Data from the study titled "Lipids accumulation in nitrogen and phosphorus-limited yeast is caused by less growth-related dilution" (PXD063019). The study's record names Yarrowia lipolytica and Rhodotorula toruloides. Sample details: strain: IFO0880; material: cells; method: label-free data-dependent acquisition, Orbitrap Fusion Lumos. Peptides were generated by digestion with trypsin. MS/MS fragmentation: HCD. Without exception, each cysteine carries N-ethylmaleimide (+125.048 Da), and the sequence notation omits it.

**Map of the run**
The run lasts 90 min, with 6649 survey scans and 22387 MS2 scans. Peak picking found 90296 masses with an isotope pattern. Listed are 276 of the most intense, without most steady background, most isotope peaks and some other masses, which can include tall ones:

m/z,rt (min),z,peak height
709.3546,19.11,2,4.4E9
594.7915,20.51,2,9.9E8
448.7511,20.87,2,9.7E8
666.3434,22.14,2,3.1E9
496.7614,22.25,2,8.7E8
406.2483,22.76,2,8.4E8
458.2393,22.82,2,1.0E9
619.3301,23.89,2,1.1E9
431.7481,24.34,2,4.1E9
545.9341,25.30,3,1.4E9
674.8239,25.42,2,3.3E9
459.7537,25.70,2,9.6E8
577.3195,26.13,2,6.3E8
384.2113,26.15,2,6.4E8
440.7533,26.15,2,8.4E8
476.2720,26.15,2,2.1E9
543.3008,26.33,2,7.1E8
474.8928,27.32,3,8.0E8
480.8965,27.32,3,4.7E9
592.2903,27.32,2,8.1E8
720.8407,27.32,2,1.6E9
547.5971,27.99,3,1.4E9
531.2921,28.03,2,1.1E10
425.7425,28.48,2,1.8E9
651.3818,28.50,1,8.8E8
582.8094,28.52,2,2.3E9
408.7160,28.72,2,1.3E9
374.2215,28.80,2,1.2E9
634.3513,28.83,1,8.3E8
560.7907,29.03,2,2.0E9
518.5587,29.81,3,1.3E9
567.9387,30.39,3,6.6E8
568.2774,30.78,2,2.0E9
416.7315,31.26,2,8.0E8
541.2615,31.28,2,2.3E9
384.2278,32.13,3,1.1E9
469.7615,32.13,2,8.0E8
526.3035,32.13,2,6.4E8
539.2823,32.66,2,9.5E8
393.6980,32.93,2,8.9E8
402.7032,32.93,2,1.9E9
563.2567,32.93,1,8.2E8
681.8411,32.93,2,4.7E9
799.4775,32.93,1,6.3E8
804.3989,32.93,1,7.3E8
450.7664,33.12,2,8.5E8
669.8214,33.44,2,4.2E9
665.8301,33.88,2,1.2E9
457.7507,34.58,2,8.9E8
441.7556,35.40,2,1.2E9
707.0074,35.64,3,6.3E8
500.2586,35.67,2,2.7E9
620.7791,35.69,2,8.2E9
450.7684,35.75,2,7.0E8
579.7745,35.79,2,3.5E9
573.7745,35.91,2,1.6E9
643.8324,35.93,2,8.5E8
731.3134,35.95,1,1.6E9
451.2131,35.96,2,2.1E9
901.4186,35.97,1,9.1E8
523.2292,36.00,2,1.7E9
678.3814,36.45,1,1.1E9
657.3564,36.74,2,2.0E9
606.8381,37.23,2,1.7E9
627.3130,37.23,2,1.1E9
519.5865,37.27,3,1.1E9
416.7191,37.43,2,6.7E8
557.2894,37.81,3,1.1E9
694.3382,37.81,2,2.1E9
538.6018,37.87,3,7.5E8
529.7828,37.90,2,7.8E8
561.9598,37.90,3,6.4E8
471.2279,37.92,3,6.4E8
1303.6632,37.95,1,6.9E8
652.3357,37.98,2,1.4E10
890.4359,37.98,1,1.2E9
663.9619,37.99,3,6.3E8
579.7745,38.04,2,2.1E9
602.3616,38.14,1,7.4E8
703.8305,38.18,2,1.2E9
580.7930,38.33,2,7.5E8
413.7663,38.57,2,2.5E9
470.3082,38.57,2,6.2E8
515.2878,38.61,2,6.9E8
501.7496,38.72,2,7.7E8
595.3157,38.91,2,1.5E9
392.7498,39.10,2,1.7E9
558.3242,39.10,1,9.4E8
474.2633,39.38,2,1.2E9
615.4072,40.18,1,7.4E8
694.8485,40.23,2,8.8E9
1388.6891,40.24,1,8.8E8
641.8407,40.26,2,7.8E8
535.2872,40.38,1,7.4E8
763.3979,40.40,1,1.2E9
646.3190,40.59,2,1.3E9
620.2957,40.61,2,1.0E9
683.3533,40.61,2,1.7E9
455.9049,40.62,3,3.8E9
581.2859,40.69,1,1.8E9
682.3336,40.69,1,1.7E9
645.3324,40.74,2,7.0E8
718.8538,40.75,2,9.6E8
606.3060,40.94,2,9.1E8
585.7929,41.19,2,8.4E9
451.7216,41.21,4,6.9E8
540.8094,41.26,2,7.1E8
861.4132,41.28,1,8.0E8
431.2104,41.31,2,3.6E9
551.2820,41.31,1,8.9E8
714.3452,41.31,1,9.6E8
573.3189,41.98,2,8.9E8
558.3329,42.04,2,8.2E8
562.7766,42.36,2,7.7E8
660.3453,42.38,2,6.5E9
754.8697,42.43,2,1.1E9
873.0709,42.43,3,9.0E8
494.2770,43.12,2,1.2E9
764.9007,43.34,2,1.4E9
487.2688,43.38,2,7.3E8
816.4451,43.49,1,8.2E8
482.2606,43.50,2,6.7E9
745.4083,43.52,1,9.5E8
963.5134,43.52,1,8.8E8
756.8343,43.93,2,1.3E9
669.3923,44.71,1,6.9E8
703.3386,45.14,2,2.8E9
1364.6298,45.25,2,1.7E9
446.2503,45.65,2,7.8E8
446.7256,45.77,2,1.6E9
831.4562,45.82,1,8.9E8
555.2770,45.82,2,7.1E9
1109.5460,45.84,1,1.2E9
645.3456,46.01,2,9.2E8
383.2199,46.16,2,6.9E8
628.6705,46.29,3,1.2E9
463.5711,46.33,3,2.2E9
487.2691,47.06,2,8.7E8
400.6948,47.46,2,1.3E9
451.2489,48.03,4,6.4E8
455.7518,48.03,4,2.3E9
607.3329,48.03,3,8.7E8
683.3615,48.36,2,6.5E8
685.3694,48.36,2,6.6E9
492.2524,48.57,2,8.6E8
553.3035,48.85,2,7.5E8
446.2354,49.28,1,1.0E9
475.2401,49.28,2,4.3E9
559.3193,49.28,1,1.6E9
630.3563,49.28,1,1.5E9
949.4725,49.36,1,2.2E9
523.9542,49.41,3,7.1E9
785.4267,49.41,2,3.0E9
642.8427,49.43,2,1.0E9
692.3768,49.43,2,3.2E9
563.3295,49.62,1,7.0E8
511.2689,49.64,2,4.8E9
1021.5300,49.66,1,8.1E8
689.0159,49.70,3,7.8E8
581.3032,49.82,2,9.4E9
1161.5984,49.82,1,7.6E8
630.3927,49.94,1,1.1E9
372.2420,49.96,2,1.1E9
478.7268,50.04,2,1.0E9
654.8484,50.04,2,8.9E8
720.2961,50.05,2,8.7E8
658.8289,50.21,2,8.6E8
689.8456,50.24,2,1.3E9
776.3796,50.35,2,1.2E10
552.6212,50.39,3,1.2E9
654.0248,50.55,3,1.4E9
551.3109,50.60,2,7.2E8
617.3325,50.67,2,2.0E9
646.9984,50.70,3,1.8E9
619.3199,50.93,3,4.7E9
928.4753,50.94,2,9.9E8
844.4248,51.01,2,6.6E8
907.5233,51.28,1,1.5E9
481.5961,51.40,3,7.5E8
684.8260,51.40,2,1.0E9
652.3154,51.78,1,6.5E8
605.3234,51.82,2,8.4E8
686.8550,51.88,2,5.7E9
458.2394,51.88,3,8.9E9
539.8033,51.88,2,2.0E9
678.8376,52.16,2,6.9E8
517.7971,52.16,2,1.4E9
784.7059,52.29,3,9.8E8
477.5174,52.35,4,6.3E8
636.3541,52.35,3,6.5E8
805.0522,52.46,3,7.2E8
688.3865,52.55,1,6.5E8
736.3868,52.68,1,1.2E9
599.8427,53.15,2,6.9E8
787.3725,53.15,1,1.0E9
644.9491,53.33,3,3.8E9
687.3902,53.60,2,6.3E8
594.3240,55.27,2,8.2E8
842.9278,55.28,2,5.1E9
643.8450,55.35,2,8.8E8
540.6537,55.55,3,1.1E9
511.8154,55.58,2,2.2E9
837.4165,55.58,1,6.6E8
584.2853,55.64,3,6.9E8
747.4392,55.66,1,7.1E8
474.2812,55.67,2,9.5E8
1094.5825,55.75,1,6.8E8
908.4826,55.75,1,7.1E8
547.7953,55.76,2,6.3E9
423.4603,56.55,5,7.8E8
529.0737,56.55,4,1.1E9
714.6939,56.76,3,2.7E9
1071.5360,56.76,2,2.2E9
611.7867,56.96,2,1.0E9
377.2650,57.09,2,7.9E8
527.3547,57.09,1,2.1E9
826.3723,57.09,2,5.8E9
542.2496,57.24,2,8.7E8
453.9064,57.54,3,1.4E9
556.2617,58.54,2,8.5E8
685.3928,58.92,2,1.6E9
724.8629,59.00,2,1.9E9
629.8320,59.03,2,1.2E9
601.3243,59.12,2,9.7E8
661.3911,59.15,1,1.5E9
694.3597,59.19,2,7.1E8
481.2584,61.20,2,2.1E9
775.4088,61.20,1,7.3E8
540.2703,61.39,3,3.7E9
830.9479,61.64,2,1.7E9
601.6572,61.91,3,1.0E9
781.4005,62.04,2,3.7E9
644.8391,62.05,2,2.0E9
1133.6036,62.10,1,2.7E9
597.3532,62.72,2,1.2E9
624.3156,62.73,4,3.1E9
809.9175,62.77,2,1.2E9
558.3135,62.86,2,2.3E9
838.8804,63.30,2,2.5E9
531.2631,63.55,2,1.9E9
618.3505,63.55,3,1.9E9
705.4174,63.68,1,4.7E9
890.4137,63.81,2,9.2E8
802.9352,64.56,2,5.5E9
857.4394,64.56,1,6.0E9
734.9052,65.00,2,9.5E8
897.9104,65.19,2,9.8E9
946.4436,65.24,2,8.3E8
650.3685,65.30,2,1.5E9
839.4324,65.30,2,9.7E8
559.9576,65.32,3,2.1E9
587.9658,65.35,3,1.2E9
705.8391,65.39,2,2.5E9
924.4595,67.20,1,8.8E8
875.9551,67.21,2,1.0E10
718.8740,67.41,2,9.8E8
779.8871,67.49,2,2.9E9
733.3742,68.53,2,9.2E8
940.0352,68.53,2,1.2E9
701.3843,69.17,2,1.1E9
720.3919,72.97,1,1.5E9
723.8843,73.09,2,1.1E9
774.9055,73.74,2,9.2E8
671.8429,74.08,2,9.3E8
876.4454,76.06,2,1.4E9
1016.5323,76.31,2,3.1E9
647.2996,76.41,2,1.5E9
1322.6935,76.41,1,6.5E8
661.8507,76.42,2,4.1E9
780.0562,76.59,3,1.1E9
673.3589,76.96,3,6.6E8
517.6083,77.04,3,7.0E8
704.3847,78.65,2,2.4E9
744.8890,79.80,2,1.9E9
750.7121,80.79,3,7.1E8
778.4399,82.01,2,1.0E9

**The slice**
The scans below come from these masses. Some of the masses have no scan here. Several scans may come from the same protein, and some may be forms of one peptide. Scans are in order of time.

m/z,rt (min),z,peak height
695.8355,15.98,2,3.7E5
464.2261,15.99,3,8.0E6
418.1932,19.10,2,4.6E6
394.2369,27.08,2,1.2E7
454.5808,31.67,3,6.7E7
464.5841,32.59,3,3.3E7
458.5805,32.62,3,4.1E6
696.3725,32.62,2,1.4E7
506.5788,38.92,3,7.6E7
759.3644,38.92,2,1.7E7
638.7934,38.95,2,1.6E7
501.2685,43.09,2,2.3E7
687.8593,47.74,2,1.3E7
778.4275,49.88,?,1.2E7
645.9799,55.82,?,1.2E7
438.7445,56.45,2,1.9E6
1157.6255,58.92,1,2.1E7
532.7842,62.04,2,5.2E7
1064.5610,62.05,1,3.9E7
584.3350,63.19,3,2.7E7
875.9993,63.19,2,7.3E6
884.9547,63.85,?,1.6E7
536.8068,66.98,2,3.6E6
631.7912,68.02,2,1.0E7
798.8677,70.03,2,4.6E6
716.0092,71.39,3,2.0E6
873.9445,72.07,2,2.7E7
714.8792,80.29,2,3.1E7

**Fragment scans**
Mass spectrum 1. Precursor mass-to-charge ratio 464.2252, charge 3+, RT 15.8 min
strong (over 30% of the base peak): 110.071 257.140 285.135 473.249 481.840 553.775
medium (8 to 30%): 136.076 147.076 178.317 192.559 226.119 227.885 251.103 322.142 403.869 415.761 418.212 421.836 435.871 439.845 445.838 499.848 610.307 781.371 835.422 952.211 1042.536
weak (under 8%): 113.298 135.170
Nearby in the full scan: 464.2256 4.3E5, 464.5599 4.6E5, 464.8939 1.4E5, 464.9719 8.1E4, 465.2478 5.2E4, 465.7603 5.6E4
Annotation: y(4) 473.249, y(5) 610.307, y(7) 835.422, y(7)++ 418.212, y(10)++ 553.775, b(2) 285.135, b(7) 781.371, a(2) 257.140, int(PQ) 226.119, immonium H 110.071
Ranking:
1. HFPSSPQHPSNR [85%]
2. something unlisted [15%]

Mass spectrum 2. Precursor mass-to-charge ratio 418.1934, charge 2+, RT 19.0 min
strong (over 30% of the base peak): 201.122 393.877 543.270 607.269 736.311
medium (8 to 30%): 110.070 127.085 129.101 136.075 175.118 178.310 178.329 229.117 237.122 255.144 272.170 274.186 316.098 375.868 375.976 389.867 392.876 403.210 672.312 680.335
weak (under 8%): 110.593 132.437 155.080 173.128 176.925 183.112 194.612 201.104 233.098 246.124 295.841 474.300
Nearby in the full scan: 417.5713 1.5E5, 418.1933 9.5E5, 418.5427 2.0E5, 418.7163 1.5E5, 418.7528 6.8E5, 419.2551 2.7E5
Annotation: y(1) 175.118, y(2) 272.170, y(3) 403.210, y(5) 607.269, y(6) 736.311, b(2) 229.117, y(2)-NH3 255.144, y(5)-CH4SO 543.270, y(6)-CH4SO 672.312, a(2) 201.122
Ranking:
1. VEGM(ox)MPR [95%]

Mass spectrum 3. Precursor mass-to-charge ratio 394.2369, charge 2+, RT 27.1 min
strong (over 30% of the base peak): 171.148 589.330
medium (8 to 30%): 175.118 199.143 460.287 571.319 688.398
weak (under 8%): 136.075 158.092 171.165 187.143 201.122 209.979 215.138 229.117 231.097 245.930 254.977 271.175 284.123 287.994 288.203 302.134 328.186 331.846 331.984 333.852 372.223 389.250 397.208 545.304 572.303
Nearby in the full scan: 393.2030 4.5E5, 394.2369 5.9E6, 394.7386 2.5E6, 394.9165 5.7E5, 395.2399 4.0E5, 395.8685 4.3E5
Annotation: y(1) 175.118, y(2) 288.203, y(3) 389.250, y(4) 460.287, y(5) 589.330, y(6) 688.398, b(2) 199.143, b(3) 328.186, y(1)-NH3 158.092, y(2)-NH3 271.175, y(3)-NH3 372.223, y(5)-H2O 571.319, y(5)-NH3 572.303, a(2) 171.148, int(TL-CO) 187.143, int(VE-CO) 201.122, int(TL) 215.138, int(VE) 229.117, int(EAT-H2O) 284.123, int(EAT) 302.134
Ranking:
1. VVEATLR [99%]

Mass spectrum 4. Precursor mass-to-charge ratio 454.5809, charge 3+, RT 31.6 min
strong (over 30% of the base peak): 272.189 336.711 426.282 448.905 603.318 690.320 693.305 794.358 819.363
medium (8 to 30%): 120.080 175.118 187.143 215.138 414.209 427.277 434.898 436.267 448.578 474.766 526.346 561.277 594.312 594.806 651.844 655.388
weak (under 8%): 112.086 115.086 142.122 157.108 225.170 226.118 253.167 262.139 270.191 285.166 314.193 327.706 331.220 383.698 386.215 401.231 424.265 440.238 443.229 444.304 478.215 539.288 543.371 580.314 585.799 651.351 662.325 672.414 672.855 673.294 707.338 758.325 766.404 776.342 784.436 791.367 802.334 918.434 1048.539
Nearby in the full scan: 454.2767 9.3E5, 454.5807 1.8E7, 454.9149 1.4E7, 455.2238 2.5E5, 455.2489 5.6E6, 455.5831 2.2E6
Annotation: y(1) 175.118, y(2) 331.220, y(3) 444.304, y(4) 543.371, y(4)++ 272.189, y(5) 672.414, y(5)++ 336.711, y(6)++ 401.231, y(7)++ 474.766, y(8)++ 539.288, y(9)++ 603.318, b(2) 285.166, b(3) 414.209, b(4) 561.277, b(5) 690.320, b(6) 819.363, b(7) 918.434, b(9)++ 594.312, y(1)-H2O 157.108, y(2)-NH3 314.193, y(3)-NH3 427.277, y(4)-NH3 526.346, y(5)-NH3 655.388, y(5)-H2O++ 327.706, y(6)-NH3 784.436, y(9)-NH3++ 594.806, b(5)-NH3 673.294, b(6)-NH3 802.334, b(9)-NH3++ 585.799, a(3) 386.215, a(5) 662.325, a(6) 791.367, parent-H2O+++ 448.578, parent-NH3+++ 448.905, int(IR) 270.191, immonium R-NH3 112.086, immonium F 120.080
Ranking:
1. RQEFEEVIRR [99%]

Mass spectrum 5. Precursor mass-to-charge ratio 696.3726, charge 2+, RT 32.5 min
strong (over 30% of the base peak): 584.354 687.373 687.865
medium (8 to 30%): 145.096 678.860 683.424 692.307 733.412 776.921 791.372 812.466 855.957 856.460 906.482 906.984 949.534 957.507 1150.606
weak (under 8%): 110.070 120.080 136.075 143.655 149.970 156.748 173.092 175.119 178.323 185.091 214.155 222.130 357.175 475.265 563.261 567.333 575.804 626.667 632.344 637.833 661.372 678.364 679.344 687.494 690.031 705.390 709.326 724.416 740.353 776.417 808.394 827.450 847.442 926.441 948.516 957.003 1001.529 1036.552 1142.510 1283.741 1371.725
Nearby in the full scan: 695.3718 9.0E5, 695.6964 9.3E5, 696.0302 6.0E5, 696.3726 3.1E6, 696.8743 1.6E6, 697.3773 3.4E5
Annotation: y(1) 175.119, y(5) 584.354, y(6) 683.424, y(7) 812.466, y(8) 949.534, y(8)++ 475.265, y(9) 1036.552, y(10) 1150.606, y(10)++ 575.804, y(11)++ 632.344, b(6) 709.326, b(7) 808.394, y(5)-NH3 567.333, b(5)-NH3 563.261, b(6)-NH3 692.307, b(7)-NH3 791.372, a(2) 214.155, parent-H2O++ 687.373, parent-NH3++ 687.865, immonium H 110.070
Ranking:
1. QLNSHEVPLAQR [99%]

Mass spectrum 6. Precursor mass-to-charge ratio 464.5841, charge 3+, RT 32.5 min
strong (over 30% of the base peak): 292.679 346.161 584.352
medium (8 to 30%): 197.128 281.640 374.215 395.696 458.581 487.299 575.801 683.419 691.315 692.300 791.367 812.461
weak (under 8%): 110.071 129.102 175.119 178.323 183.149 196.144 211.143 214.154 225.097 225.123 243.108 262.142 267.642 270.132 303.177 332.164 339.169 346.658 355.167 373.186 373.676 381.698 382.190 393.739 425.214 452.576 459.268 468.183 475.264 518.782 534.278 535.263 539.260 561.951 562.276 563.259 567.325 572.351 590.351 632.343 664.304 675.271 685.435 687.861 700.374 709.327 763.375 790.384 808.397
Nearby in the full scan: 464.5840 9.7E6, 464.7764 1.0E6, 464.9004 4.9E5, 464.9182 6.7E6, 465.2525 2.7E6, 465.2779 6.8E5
The same neutral mass as scan 5, at another charge and at about the same time. Shared peaks include that scan's b(7), y(1), y(5), y(6), y(7), y(8)++, y(10)++ and y(11)++.
Annotation: y(1) 175.119, y(2) 303.177, y(3) 374.215, y(4) 487.299, y(5) 584.352, y(5)++ 292.679, y(6) 683.419, y(7) 812.461, y(8)++ 475.264, y(9)++ 518.782, y(10)++ 575.801, y(11)++ 632.343, b(6) 709.327, b(6)++ 355.167, b(7) 808.397, y(5)-NH3 567.325, b(2)-NH3 225.123, b(3)-NH3 339.169, b(4)-H2O 425.214, b(5)-H2O 562.276, b(5)-NH3 563.259, b(5)-H2O++ 281.640, b(6)-H2O 691.315, b(6)-NH3 692.300, b(6)-H2O++ 346.161, b(7)-H2O 790.384, b(7)-NH3 791.367, b(7)-H2O++ 395.696, a(2) 214.154, parent-H2O+++ 458.581, int(PL-CO) 183.149, int(VP) 197.128, int(PL) 211.143, int(SH) 225.097, int(NSHE) 468.183, immonium H 110.071
Ranking:
1. QLNSHEVPLAQR [99%]

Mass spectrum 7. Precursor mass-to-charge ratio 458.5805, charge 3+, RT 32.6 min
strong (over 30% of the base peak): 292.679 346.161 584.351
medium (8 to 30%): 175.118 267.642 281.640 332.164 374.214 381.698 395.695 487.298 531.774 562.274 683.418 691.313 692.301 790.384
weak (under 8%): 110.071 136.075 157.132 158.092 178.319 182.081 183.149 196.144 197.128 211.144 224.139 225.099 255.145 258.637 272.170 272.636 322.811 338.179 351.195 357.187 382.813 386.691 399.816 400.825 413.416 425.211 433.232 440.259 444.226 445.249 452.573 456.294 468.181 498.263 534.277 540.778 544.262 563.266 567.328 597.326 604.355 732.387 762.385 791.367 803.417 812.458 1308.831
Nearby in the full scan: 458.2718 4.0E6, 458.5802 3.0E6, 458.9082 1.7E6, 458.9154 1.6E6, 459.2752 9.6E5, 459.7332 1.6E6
Against scan 6, the neutral mass is about 18.01 Da lighter. Recurring here: scan 6's y(1), y(3), y(4), y(5), y(5)++, y(6) and y(7). Shifted by that mass, divided by the ion's charge: scan 6's b(6) to 691.313, b(6)++ to 346.161, b(7) to 790.384.
Annotation: y(1) 175.118, y(3) 374.214, y(4) 487.298, y(5) 584.351, y(5)++ 292.679, y(6) 683.418, y(7) 812.458, b(4) 425.211, b(5) 562.274, b(5)++ 281.640, b(6) 691.313, b(6)++ 346.161, b(7) 790.384, b(7)++ 395.695, b(8)++ 444.226, y(1)-NH3 158.092, y(3)-NH3 357.187, y(5)-NH3 567.328, b(2)-H2O 224.139, b(3)-H2O 338.179, b(5)-H2O 544.262, b(5)-H2O++ 272.636, b(7)-H2O++ 386.691, a(5) 534.277, a(7) 762.385, parent-H2O+++ 452.573, int(PL-CO) 183.149, int(VP) 197.128, int(PL) 211.144, immonium H 110.071
Ranking:
1. QLNS(-h2o)HEVPLAQR [80%]
2. something unlisted [20%]

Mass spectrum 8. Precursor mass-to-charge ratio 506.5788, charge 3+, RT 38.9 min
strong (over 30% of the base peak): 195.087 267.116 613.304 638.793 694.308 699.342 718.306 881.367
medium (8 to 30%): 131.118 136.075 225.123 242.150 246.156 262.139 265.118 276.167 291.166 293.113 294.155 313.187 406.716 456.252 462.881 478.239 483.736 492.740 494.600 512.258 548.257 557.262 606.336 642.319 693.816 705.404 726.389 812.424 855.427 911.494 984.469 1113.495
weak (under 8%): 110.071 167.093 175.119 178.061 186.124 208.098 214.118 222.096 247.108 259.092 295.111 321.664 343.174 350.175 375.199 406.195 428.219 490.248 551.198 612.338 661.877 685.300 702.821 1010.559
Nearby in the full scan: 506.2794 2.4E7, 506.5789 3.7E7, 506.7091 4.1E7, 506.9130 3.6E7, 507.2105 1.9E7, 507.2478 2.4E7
Annotation: y(1) 175.119, y(2) 246.156, y(3) 375.199, y(4) 512.258, y(5) 613.304, y(6) 726.389, y(7) 855.427, y(7)++ 428.219, y(8) 984.469, y(8)++ 492.740, y(9)++ 557.262, y(10)++ 638.793, y(11)++ 702.821, b(2) 242.150, y(8)-H2O++ 483.736, y(9)-H2O++ 548.257, y(11)-H2O++ 693.816, y(11)-NH3++ 694.308, b(2)-NH3 225.123, int(EE) 259.092, int(YE-CO) 265.118, int(YE) 293.113, int(YEEE) 551.198, immonium H 110.071, immonium Y 136.075
Ranking:
1. LQYEEELTHEAR [99%]
Further peaks fit a co-eluting peptide: GHVNVVVIGHVDSGK [z=3] - b(2) 195.087, y(3) 291.166, b(3) 294.155, y(4) 406.195, b(6) 606.336, y(6) 642.319, y(7) 699.342, b(7) 705.404, y(8) 812.424, y(9) 911.494, y(10) 1010.559

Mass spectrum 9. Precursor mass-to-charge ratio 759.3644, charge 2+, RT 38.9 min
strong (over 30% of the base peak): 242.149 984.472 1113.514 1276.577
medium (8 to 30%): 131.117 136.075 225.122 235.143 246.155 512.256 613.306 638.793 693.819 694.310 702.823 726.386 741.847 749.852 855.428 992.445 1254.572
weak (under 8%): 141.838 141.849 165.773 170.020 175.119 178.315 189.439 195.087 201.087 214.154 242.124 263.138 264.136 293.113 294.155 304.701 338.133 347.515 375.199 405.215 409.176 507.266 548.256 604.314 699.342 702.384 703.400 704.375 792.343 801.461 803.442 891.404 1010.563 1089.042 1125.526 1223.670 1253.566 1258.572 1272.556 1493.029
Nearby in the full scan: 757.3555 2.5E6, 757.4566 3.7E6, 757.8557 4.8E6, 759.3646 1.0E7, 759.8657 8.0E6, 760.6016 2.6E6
The same neutral mass as scan 8, at another charge and at about the same time. Shared peaks include scan 8's y(3), y(4), y(5), y(6), y(7), y(8), y(10)++ and y(11)++.
Annotation: y(1) 175.119, y(2) 246.155, y(3) 375.199, y(4) 512.256, y(5) 613.306, y(6) 726.386, y(7) 855.428, y(8) 984.472, y(9) 1113.514, y(10) 1276.577, y(10)++ 638.793, y(11)++ 702.823, b(2) 242.149, b(3) 405.215, b(6) 792.343, b(10) 1272.556, y(9)-H2O++ 548.256, y(10)-H2O 1258.572, y(11)-H2O++ 693.819, y(11)-NH3++ 694.310, b(2)-NH3 225.122, b(9)-H2O 1125.526, b(10)-H2O 1254.572, a(2) 214.154, int(EA) 201.087, int(YE) 293.113, immonium Y 136.075
Ranking:
1. LQYEEELTHEAR [99%]

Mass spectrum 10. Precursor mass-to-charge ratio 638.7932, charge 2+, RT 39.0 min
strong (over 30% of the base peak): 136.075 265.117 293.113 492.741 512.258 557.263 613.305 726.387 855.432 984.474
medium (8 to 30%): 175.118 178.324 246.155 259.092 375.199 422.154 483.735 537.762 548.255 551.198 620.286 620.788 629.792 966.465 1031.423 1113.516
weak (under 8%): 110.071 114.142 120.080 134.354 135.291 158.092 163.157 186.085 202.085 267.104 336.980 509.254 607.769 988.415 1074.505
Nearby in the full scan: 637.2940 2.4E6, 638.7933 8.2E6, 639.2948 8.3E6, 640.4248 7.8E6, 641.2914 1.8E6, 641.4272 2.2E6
Compared with scan 9, the neutral mass is about 241.14 Da lighter. The two peak together, so the shorter may have broken off the longer in the ion source. The peaks in common include that scan's y(2), y(3), y(4), y(5), y(6), y(7), y(8) and y(9). Moved by the same mass: that scan's b(6) to 551.198 (b(4) here), b(10) to 1031.423 (b(8) here).
Annotation: y(1) 175.118, y(2) 246.155, y(3) 375.199, y(4) 512.258, y(5) 613.305, y(6) 726.387, y(7) 855.432, y(8) 984.474, y(8)++ 492.741, y(9) 1113.516, y(9)++ 557.263, b(2) 293.113, b(3) 422.154, b(4) 551.198, b(8) 1031.423, y(1)-NH3 158.092, y(8)-H2O 966.465, y(8)-H2O++ 483.735, y(9)-H2O++ 548.255, a(2) 265.117, parent-H2O++ 629.792, int(EE) 259.092, immonium H 110.071, immonium Y 136.075
Ranking:
1. YEEELTHEAR [99%]

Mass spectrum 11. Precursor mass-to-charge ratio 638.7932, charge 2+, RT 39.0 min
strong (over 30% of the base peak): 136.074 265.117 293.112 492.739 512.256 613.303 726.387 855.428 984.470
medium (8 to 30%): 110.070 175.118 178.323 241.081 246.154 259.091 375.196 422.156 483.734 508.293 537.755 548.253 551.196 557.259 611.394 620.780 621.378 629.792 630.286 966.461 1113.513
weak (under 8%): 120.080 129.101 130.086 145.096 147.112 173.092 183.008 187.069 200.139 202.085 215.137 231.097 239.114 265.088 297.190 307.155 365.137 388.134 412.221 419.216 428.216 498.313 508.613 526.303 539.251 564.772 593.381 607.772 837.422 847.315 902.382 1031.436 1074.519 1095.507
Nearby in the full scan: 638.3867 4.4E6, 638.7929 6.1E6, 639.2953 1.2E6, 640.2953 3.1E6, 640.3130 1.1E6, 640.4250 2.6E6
The same precursor as scan 10 and at about the same time. Shared peaks include scan 10's y(4), y(5), y(6), y(7), y(8), y(8)++, y(9) and y(9)++.
Annotation: y(1) 175.118, y(2) 246.154, y(3) 375.196, y(4) 512.256, y(5) 613.303, y(5)++ 307.155, y(6) 726.387, y(7) 855.428, y(7)++ 428.216, y(8) 984.470, y(8)++ 492.739, y(9) 1113.513, y(9)++ 557.259, b(2) 293.112, b(3) 422.156, b(4) 551.196, b(7) 902.382, b(8) 1031.436, y(7)-H2O 837.422, y(7)-H2O++ 419.216, y(8)-H2O 966.461, y(8)-H2O++ 483.734, y(9)-H2O 1095.507, y(9)-H2O++ 548.253, a(2) 265.117, parent-H2O++ 629.792, int(LT) 215.137, int(EE-CO) 231.097, int(TH) 239.114, int(EE-H2O) 241.081, int(EE) 259.091, int(EEE) 388.134, immonium H 110.070, immonium Y 136.074
Ranking:
1. YEEELTHEAR [99%]

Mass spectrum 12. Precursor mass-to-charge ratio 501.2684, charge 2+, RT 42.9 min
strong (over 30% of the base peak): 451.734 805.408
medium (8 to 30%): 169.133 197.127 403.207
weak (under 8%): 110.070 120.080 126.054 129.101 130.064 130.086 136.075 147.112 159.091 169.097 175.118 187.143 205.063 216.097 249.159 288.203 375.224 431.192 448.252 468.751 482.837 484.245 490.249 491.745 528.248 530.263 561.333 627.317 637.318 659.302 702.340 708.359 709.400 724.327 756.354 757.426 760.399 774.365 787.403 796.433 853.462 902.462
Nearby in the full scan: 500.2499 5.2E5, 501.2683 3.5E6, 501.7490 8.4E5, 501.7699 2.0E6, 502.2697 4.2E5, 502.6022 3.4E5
Annotation: y(1) 147.112, y(3) 375.224, y(4) 490.249, y(5) 637.318, y(6) 708.359, y(7) 805.408, y(7)++ 403.207, y(8) 902.462, y(8)++ 451.734, b(2) 197.127, b(6) 627.317, y(1)-H2O 129.101, y(1)-NH3 130.086, y(7)-H2O 787.403, a(2) 169.133, int(PA) 169.097, int(PAFD) 431.192, int(PPAFD) 528.248, int(PAFDV) 530.263, int(PAFDVE) 659.302, immonium F 120.080
Ranking:
1. VPPAFDVEK [99%]

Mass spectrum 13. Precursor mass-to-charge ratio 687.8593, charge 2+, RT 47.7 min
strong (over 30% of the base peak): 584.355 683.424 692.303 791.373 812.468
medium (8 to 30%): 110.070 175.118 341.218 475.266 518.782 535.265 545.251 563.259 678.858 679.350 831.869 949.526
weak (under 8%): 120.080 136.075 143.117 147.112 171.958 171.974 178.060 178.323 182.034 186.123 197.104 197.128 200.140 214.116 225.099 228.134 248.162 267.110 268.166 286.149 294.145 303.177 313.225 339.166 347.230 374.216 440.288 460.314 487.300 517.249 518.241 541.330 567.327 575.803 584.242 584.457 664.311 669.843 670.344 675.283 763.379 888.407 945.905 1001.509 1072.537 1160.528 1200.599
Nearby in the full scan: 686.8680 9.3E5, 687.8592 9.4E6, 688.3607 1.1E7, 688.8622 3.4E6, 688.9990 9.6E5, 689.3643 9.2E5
Compared with scan 6, the neutral mass is about 17.03 Da lighter. Shared peaks include that scan's y(3), y(4), y(5), y(6), y(7), y(8)++, y(9)++ and y(10)++. Moved by the same mass: scan 6's b(6) to 692.303, b(7) to 791.373.
Annotation: y(1) 175.118, y(2) 303.177, y(3) 374.216, y(4) 487.300, y(5) 584.355, y(6) 683.424, y(7) 812.468, y(8) 949.526, y(8)++ 475.266, y(9)++ 518.782, y(10)++ 575.803, b(3) 339.166, b(5) 563.259, b(6) 692.303, b(7) 791.373, b(9) 1001.509, b(10) 1072.537, b(11) 1200.599, y(2)-NH3 286.149, y(5)-NH3 567.327, b(5)-H2O 545.251, b(6)-NH3 675.283, a(2) 197.128, a(5) 535.265, a(6) 664.311, a(7) 763.379, parent-H2O++ 678.858, parent-NH3++ 679.350, int(SH-CO) 197.104, int(LN-CO) 200.140, int(SH) 225.099, int(LN) 228.134, int(HE) 267.110, immonium H 110.070
Ranking:
1. (pyro)-QLNSHEVPLAQR [99%]

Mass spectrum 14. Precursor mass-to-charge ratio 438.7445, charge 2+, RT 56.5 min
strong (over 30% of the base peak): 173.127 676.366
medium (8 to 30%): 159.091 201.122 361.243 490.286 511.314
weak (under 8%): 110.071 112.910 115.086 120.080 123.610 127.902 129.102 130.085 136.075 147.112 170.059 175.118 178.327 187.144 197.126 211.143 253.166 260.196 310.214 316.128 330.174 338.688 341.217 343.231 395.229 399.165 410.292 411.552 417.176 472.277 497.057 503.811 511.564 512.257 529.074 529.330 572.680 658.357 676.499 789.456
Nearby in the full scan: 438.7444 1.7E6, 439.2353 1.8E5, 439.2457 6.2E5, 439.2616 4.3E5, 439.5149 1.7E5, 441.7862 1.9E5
Annotation: y(1) 147.112, y(2) 260.196, y(3) 361.243, y(4) 490.286, y(5) 676.366, y(5)++ 338.688, y(6) 789.456, y(6)++ 395.229, b(2) 201.122, y(1)-H2O 129.102, y(1)-NH3 130.085, y(3)-H2O 343.231, y(4)-H2O 472.277, y(5)-H2O 658.357, y(5)-NH3++ 330.174, a(2) 173.127, int(WE) 316.128, int(WET-H2O) 399.165, int(WET) 417.176, immonium W 159.091
Ranking:
1. SLWETLK [99%]

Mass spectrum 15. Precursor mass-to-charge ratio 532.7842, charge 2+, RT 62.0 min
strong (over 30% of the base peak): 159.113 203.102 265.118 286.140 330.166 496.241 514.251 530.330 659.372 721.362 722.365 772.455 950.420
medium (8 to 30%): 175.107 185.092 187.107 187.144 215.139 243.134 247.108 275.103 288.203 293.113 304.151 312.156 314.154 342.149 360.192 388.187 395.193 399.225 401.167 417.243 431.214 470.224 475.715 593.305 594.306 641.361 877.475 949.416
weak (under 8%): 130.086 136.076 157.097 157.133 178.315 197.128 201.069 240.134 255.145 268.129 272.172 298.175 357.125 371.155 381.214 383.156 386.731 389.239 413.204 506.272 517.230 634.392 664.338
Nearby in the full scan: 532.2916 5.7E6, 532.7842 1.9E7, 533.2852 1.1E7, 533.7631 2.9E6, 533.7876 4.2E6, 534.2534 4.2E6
Annotation: y(2) 288.203, y(3) 417.243, y(4) 530.330, y(5) 659.372, y(6) 772.455, y(6)++ 386.731, b(2) 293.113, y(5)-H2O 641.361, b(2)-H2O 275.103, b(3)-H2O 388.187, b(4)-H2O 517.230, a(2) 265.118, immonium Y 136.076
Ranking:
1. EYIELELR [99%]

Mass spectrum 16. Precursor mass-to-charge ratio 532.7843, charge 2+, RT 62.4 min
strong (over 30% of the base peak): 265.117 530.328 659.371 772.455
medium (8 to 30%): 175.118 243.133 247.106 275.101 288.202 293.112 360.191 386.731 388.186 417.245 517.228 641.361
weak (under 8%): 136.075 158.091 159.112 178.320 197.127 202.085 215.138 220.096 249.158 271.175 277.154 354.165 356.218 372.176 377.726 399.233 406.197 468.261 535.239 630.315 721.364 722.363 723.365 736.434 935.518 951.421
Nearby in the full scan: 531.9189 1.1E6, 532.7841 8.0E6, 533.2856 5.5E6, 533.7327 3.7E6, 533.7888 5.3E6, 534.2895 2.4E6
Same precursor as scan 15 and at about the same time. Shared peaks include that scan's b(2), y(2), y(3), y(4), y(5), y(6) and y(6)++.
Annotation: y(1) 175.118, y(2) 288.202, y(3) 417.245, y(4) 530.328, y(5) 659.371, y(6) 772.455, y(6)++ 386.731, y(7) 935.518, y(7)++ 468.261, b(2) 293.112, b(3) 406.197, b(4) 535.239, y(1)-NH3 158.091, y(2)-NH3 271.175, y(3)-H2O 399.233, y(5)-H2O 641.361, y(6)-H2O++ 377.726, b(2)-H2O 275.101, b(3)-H2O 388.186, b(4)-H2O 517.228, b(5)-H2O 630.315, a(2) 265.117, int(IE-CO) 215.138, int(IE) 243.133, int(YI-CO) 249.158, int(YI) 277.154, int(ELE-H2O) 354.165, int(IEL) 356.218, int(ELE) 372.176, immonium Y 136.075
Ranking:
1. EYIELELR [99%]

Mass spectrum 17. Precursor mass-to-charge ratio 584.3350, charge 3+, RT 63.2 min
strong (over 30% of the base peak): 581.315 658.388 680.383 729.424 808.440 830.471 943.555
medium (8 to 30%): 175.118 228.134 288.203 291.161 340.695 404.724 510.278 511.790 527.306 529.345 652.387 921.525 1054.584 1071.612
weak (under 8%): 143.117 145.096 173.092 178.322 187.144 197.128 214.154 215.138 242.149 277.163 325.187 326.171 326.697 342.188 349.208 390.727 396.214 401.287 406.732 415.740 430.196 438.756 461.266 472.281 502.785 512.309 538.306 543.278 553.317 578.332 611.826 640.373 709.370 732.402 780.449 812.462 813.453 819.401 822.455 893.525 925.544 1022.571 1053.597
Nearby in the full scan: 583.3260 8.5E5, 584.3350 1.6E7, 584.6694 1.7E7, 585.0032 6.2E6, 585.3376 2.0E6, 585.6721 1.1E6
Annotation: y(1) 175.118, y(2) 288.203, y(3) 401.287, y(4) 529.345, y(5) 658.388, y(6) 729.424, y(7) 830.471, y(7)++ 415.740, y(8) 943.555, y(8)++ 472.281, y(9) 1071.612, b(3) 342.188, b(5) 510.278, b(6) 581.315, b(6)++ 291.161, b(7) 680.383, b(7)++ 340.695, b(8) 808.440, b(8)++ 404.724, b(9) 921.525, b(9)++ 461.266, b(10) 1022.571, b(10)++ 511.790, b(12)++ 611.826, b(14)++ 732.402, y(5)-H2O 640.373, y(7)-H2O 812.462, y(7)-H2O++ 406.732, y(8)-H2O 925.544, y(9)-H2O 1053.597, y(9)-NH3 1054.584, y(9)-H2O++ 527.306, b(8)-NH3++ 396.214, b(10)-H2O++ 502.785, b(11)-H2O++ 538.306, a(6) 553.317, a(7) 652.387, a(8) 780.449, a(9) 893.525, parent-H2O+++ 578.332, int(TA-CO) 145.096, int(TA) 173.092, int(IT-CO) 187.144, int(IT-H2O) 197.128, int(QI-CO) 214.154, int(IT) 215.138, int(VQ) 228.134, int(QI) 242.149, int(TAEQ) 430.196
Ranking:
1. NRAPAAVQITAEQLLR [99%]

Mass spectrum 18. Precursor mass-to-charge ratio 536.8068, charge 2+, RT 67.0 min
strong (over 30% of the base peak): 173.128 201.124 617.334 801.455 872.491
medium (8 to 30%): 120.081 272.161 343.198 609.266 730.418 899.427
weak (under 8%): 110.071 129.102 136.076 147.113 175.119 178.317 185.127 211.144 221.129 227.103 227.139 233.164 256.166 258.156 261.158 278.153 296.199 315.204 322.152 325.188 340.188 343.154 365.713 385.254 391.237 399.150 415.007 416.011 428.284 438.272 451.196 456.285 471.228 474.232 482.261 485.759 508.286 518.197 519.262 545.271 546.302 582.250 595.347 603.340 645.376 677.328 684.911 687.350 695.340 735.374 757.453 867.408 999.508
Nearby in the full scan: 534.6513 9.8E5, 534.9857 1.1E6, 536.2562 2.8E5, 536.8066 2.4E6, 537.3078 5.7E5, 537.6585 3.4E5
Annotation: y(1) 147.113, y(2) 278.153, y(3) 391.237, y(5) 617.334, y(6) 730.418, y(6)++ 365.713, y(7) 801.455, y(8) 872.491, b(2) 201.124, b(3) 272.161, b(4) 343.198, b(5) 456.285, y(1)-H2O 129.102, b(4)-H2O 325.188, b(5)-H2O 438.272, a(2) 173.128, a(4) 315.204, a(5) 428.284, int(LA) 185.127, int(IP) 211.144, int(PE) 227.103, int(LAA) 256.166, int(IPE) 340.188, int(PEIM) 471.228
Ranking:
1. SLAAIPEIMK [99%]

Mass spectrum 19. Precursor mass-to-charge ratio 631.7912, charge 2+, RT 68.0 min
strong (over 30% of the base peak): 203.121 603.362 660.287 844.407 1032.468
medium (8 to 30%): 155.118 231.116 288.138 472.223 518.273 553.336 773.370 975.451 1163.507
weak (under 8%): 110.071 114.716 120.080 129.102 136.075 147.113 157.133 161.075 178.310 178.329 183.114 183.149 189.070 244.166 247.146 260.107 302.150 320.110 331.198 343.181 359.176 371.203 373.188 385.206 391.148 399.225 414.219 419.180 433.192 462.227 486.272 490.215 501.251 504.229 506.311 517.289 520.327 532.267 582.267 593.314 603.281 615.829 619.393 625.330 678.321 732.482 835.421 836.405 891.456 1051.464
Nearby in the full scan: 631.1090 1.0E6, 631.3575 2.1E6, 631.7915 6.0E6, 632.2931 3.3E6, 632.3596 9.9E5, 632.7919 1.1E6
Annotation: y(1) 147.113, y(2) 244.166, y(3) 472.223, y(5) 660.287, y(6) 773.370, y(7) 844.407, y(8) 975.451, y(9) 1032.468, y(10) 1163.507, b(2) 231.116, b(3) 288.138, b(4) 419.180, b(5) 490.215, y(1)-H2O 129.102, a(2) 203.121, int(MG-CO) 161.075, int(MG) 189.070, int(GMA) 260.107, int(MGM) 320.110, int(GMAI) 373.188, int(MGMA) 391.148
Ranking:
1. VMGMAIGMCPK [99%]

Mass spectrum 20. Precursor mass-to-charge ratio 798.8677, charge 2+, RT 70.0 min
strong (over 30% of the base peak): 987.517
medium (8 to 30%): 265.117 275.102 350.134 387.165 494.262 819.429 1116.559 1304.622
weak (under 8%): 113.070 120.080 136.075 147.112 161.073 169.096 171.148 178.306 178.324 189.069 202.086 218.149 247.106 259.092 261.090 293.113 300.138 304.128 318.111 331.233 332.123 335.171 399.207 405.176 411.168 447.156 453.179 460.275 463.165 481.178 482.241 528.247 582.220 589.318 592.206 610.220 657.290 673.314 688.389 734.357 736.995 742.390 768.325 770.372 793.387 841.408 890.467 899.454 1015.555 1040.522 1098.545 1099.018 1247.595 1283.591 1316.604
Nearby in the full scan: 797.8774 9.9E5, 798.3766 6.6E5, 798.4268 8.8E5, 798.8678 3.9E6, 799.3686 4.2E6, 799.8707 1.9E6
Annotation: y(1) 147.112, y(2) 218.149, y(3) 331.233, y(4) 460.275, y(5) 589.318, y(6) 688.389, y(7) 819.429, y(8) 890.467, y(9) 987.517, y(9)++ 494.262, y(10) 1116.559, y(11) 1247.595, y(12) 1304.622, b(2) 293.113, b(3) 350.134, b(4) 481.178, b(5) 610.220, y(10)-H2O 1098.545, b(2)-H2O 275.102, b(3)-H2O 332.123, b(4)-H2O 463.165, b(5)-H2O 592.206, a(2) 265.117, a(4) 453.179, a(5) 582.220, int(GM-CO) 161.073, int(PA) 169.096, int(GM) 189.069, int(EE) 259.092, int(ME) 261.090, int(PAM) 300.138, int(GME) 318.111, int(PAMV) 399.207, int(PAMVE) 528.247, int(PAMVEE) 657.290, immonium Y 136.075
Ranking:
1. EYGMEPAMVEELAK [99%]

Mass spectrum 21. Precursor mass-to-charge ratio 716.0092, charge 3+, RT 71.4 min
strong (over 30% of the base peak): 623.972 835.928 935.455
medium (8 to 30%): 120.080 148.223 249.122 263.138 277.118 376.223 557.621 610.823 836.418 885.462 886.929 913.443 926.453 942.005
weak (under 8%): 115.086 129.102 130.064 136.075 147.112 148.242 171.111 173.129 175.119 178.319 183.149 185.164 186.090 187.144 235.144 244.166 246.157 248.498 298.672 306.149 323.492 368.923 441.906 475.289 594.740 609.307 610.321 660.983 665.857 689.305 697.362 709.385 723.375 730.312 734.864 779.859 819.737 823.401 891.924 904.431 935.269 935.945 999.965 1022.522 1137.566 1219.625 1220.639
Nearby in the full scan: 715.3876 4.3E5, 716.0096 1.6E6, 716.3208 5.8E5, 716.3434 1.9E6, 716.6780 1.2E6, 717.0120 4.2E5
Annotation: no assignments
Ranking: no reliable match

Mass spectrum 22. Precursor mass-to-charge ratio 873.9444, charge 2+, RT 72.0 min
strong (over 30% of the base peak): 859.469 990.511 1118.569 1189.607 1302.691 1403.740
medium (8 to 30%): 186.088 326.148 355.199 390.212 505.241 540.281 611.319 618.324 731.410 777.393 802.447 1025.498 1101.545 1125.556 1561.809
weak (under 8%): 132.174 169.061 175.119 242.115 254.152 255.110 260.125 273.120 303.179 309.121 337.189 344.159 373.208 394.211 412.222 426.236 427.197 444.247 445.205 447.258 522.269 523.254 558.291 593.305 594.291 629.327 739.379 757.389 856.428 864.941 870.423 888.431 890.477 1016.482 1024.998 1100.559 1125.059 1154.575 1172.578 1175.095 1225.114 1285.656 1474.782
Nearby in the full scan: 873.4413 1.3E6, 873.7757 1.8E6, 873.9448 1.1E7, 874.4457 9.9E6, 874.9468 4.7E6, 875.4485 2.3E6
Annotation: y(1) 175.119, y(3) 303.179, y(4) 390.212, y(5) 505.241, y(6) 618.324, y(7) 731.410, y(8) 802.447, y(9) 859.469, y(10) 990.511, y(11) 1118.569, y(12) 1189.607, y(13) 1302.691, y(14) 1403.740, y(15) 1474.782, y(16) 1561.809, b(2) 186.088, b(3) 273.120, b(4) 344.159, b(5) 445.205, b(6) 558.291, b(7) 629.327, b(8) 757.389, b(9) 888.431, b(11) 1016.482, y(11)-H2O 1100.559, y(11)-NH3 1101.545, y(12)-NH3 1172.578, y(13)-NH3 1285.656, b(2)-NH3 169.061, b(3)-H2O 255.110, b(4)-H2O 326.148, b(5)-H2O 427.197, b(6)-H2O 540.281, b(7)-H2O 611.319, b(8)-H2O 739.379, b(9)-H2O 870.423, parent-H2O++ 864.941, int(SAT-H2O) 242.115, int(SAT) 260.125, int(SATL) 373.208
Ranking:
1. GQSATLAQMGALIDSGAR [99%]

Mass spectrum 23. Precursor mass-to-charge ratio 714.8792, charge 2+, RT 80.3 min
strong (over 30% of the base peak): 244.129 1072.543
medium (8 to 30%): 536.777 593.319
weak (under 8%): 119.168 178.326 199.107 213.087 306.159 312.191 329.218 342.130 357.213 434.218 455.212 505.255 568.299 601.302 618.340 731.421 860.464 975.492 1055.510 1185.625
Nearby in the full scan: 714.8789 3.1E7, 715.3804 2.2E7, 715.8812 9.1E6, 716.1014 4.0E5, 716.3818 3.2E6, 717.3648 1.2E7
Annotation: y(2) 306.159, y(3) 434.218, y(4) 505.255, y(5) 618.340, y(6) 731.421, y(7) 860.464, y(8) 975.492, y(9) 1072.543, y(9)++ 536.777, y(10) 1185.625, y(10)++ 593.319, b(3) 244.129, b(4) 357.213, y(9)-NH3 1055.510, a(4) 329.218, int(PD) 213.087, int(PDE) 342.130, int(LPDE) 455.212, int(PDELL) 568.299
Ranking:
1. SGVLPDELLAQMR [99%]

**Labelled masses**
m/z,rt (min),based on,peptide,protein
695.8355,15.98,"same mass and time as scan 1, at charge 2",HFPSSPQHPSNR,Proteasome 26S subunit (A0A0K3CDM6)
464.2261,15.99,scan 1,HFPSSPQHPSNR,Proteasome 26S subunit (A0A0K3CDM6)
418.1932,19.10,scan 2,VEGM(ox)MPR,BY PROTMAP: gi|472583240|gb|EMS20883.1| pre-mRNA-splicing factor CLF1 [Rhodosporidium toruloides NP11] gi|647401787|emb|CDR48142.1| RHTO0S16e02168g1_1 [Rhodosporidium toruloides] (A0A0K3C9K1)
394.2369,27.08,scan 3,VVEATLR,Proteasome 26S subunit (A0A0K3CDM6)
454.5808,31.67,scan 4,RQEFEEVIRR,BY PROTMAP: gi|472583240|gb|EMS20883.1| pre-mRNA-splicing factor CLF1 [Rhodosporidium toruloides NP11] gi|647401787|emb|CDR48142.1| RHTO0S16e02168g1_1 [Rhodosporidium toruloides] (A0A0K3C9K1)
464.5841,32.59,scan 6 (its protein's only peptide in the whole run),QLNSHEVPLAQR,Deoxyhypusine hydroxylase (A0A0K3C5X8) (rests on one peptide)
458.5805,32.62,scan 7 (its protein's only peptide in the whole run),QLNS(-h2o)HEVPLAQR (uncertain),"Deoxyhypusine hydroxylase (A0A0K3C5X8), if the peptide is right (rests on one peptide)"
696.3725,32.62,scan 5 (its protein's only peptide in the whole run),QLNSHEVPLAQR,Deoxyhypusine hydroxylase (A0A0K3C5X8) (rests on one peptide)
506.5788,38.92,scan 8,LQYEEELTHEAR,BY PROTMAP: gi|472583240|gb|EMS20883.1| pre-mRNA-splicing factor CLF1 [Rhodosporidium toruloides NP11] gi|647401787|emb|CDR48142.1| RHTO0S16e02168g1_1 [Rhodosporidium toruloides] (A0A0K3C9K1)
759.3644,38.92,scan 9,LQYEEELTHEAR,BY PROTMAP: gi|472583240|gb|EMS20883.1| pre-mRNA-splicing factor CLF1 [Rhodosporidium toruloides NP11] gi|647401787|emb|CDR48142.1| RHTO0S16e02168g1_1 [Rhodosporidium toruloides] (A0A0K3C9K1)
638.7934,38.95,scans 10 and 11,YEEELTHEAR,BY PROTMAP: gi|472583240|gb|EMS20883.1| pre-mRNA-splicing factor CLF1 [Rhodosporidium toruloides NP11] gi|647401787|emb|CDR48142.1| RHTO0S16e02168g1_1 [Rhodosporidium toruloides] (A0A0K3C9K1)
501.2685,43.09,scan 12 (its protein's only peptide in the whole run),VPPAFDVEK,Manganese superoxide dismutase (A0A0K3CNV9) (rests on one peptide)
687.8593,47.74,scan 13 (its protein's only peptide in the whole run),(pyro)-QLNSHEVPLAQR,Deoxyhypusine hydroxylase (A0A0K3C5X8) (rests on one peptide)
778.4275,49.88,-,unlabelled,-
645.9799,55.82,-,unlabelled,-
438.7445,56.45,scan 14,SLWETLK,Putative cytoplasm protein (A0A2T0A4N2)
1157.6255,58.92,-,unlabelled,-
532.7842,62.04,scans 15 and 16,EYIELELR,BY PROTMAP: gi|472583240|gb|EMS20883.1| pre-mRNA-splicing factor CLF1 [Rhodosporidium toruloides NP11] gi|647401787|emb|CDR48142.1| RHTO0S16e02168g1_1 [Rhodosporidium toruloides] (A0A0K3C9K1)
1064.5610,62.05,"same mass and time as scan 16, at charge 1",EYIELELR,BY PROTMAP: gi|472583240|gb|EMS20883.1| pre-mRNA-splicing factor CLF1 [Rhodosporidium toruloides NP11] gi|647401787|emb|CDR48142.1| RHTO0S16e02168g1_1 [Rhodosporidium toruloides] (A0A0K3C9K1)
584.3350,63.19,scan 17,NRAPAAVQITAEQLLR,BY PROTMAP: gi|472583240|gb|EMS20883.1| pre-mRNA-splicing factor CLF1 [Rhodosporidium toruloides NP11] gi|647401787|emb|CDR48142.1| RHTO0S16e02168g1_1 [Rhodosporidium toruloides] (A0A0K3C9K1)
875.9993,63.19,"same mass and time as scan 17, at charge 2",NRAPAAVQITAEQLLR,BY PROTMAP: gi|472583240|gb|EMS20883.1| pre-mRNA-splicing factor CLF1 [Rhodosporidium toruloides NP11] gi|647401787|emb|CDR48142.1| RHTO0S16e02168g1_1 [Rhodosporidium toruloides] (A0A0K3C9K1)
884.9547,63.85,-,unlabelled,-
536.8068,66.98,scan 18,SLAAIPEIMK,Salivary gland secretion 1 (A0A0K3CM42)
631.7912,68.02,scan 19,VMGMAIGMCPK,BY PROTMAP: gi|472583240|gb|EMS20883.1| pre-mRNA-splicing factor CLF1 [Rhodosporidium toruloides NP11] gi|647401787|emb|CDR48142.1| RHTO0S16e02168g1_1 [Rhodosporidium toruloides] (A0A0K3C9K1)
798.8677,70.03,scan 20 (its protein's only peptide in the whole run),EYGMEPAMVEELAK,Uncharacterized protein (A0A0K3CDQ8) (rests on one peptide)
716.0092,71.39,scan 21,unlabelled,-
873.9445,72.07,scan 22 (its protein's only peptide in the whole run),GQSATLAQMGALIDSGAR,Exocyst complex protein EXO70 (A0A0K3CBH8) (rests on one peptide)
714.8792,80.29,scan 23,SGVLPDELLAQMR,Putative cytoplasm protein (A0A2T0A4N2)

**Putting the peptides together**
- Scans 1 and 3: 2 peptides of Proteasome 26S subunit (FGENESH: predicted gene_5.108, A0A0K3CDM6). These scans cover residues 244-255 and 279-285 of its 294 residues.
- Scans 2, 4, 8, 9, 10, 11, 15, 16, 17 and 19: 7 peptides of BY PROTMAP: gi|472583240|gb|EMS20883.1| pre-mRNA-splicing factor CLF1 [Rhodosporidium toruloides NP11] gi|647401787|emb|CDR48142.1| RHTO0S16e02168g1_1 [Rhodosporidium toruloides] (FGENESH: predicted gene_2.240, A0A0K3C9K1). These scans cover residues 11-26, 57-66, 311-322, 436-446, 452-459 and 653-659 of its 737 residues.
- Scans 14 and 23: 2 peptides of Putative cytoplasm protein (AAT19DRAFT_15732, A0A2T0A4N2). These scans cover residues 955-961 and 972-984 of its 1108 residues.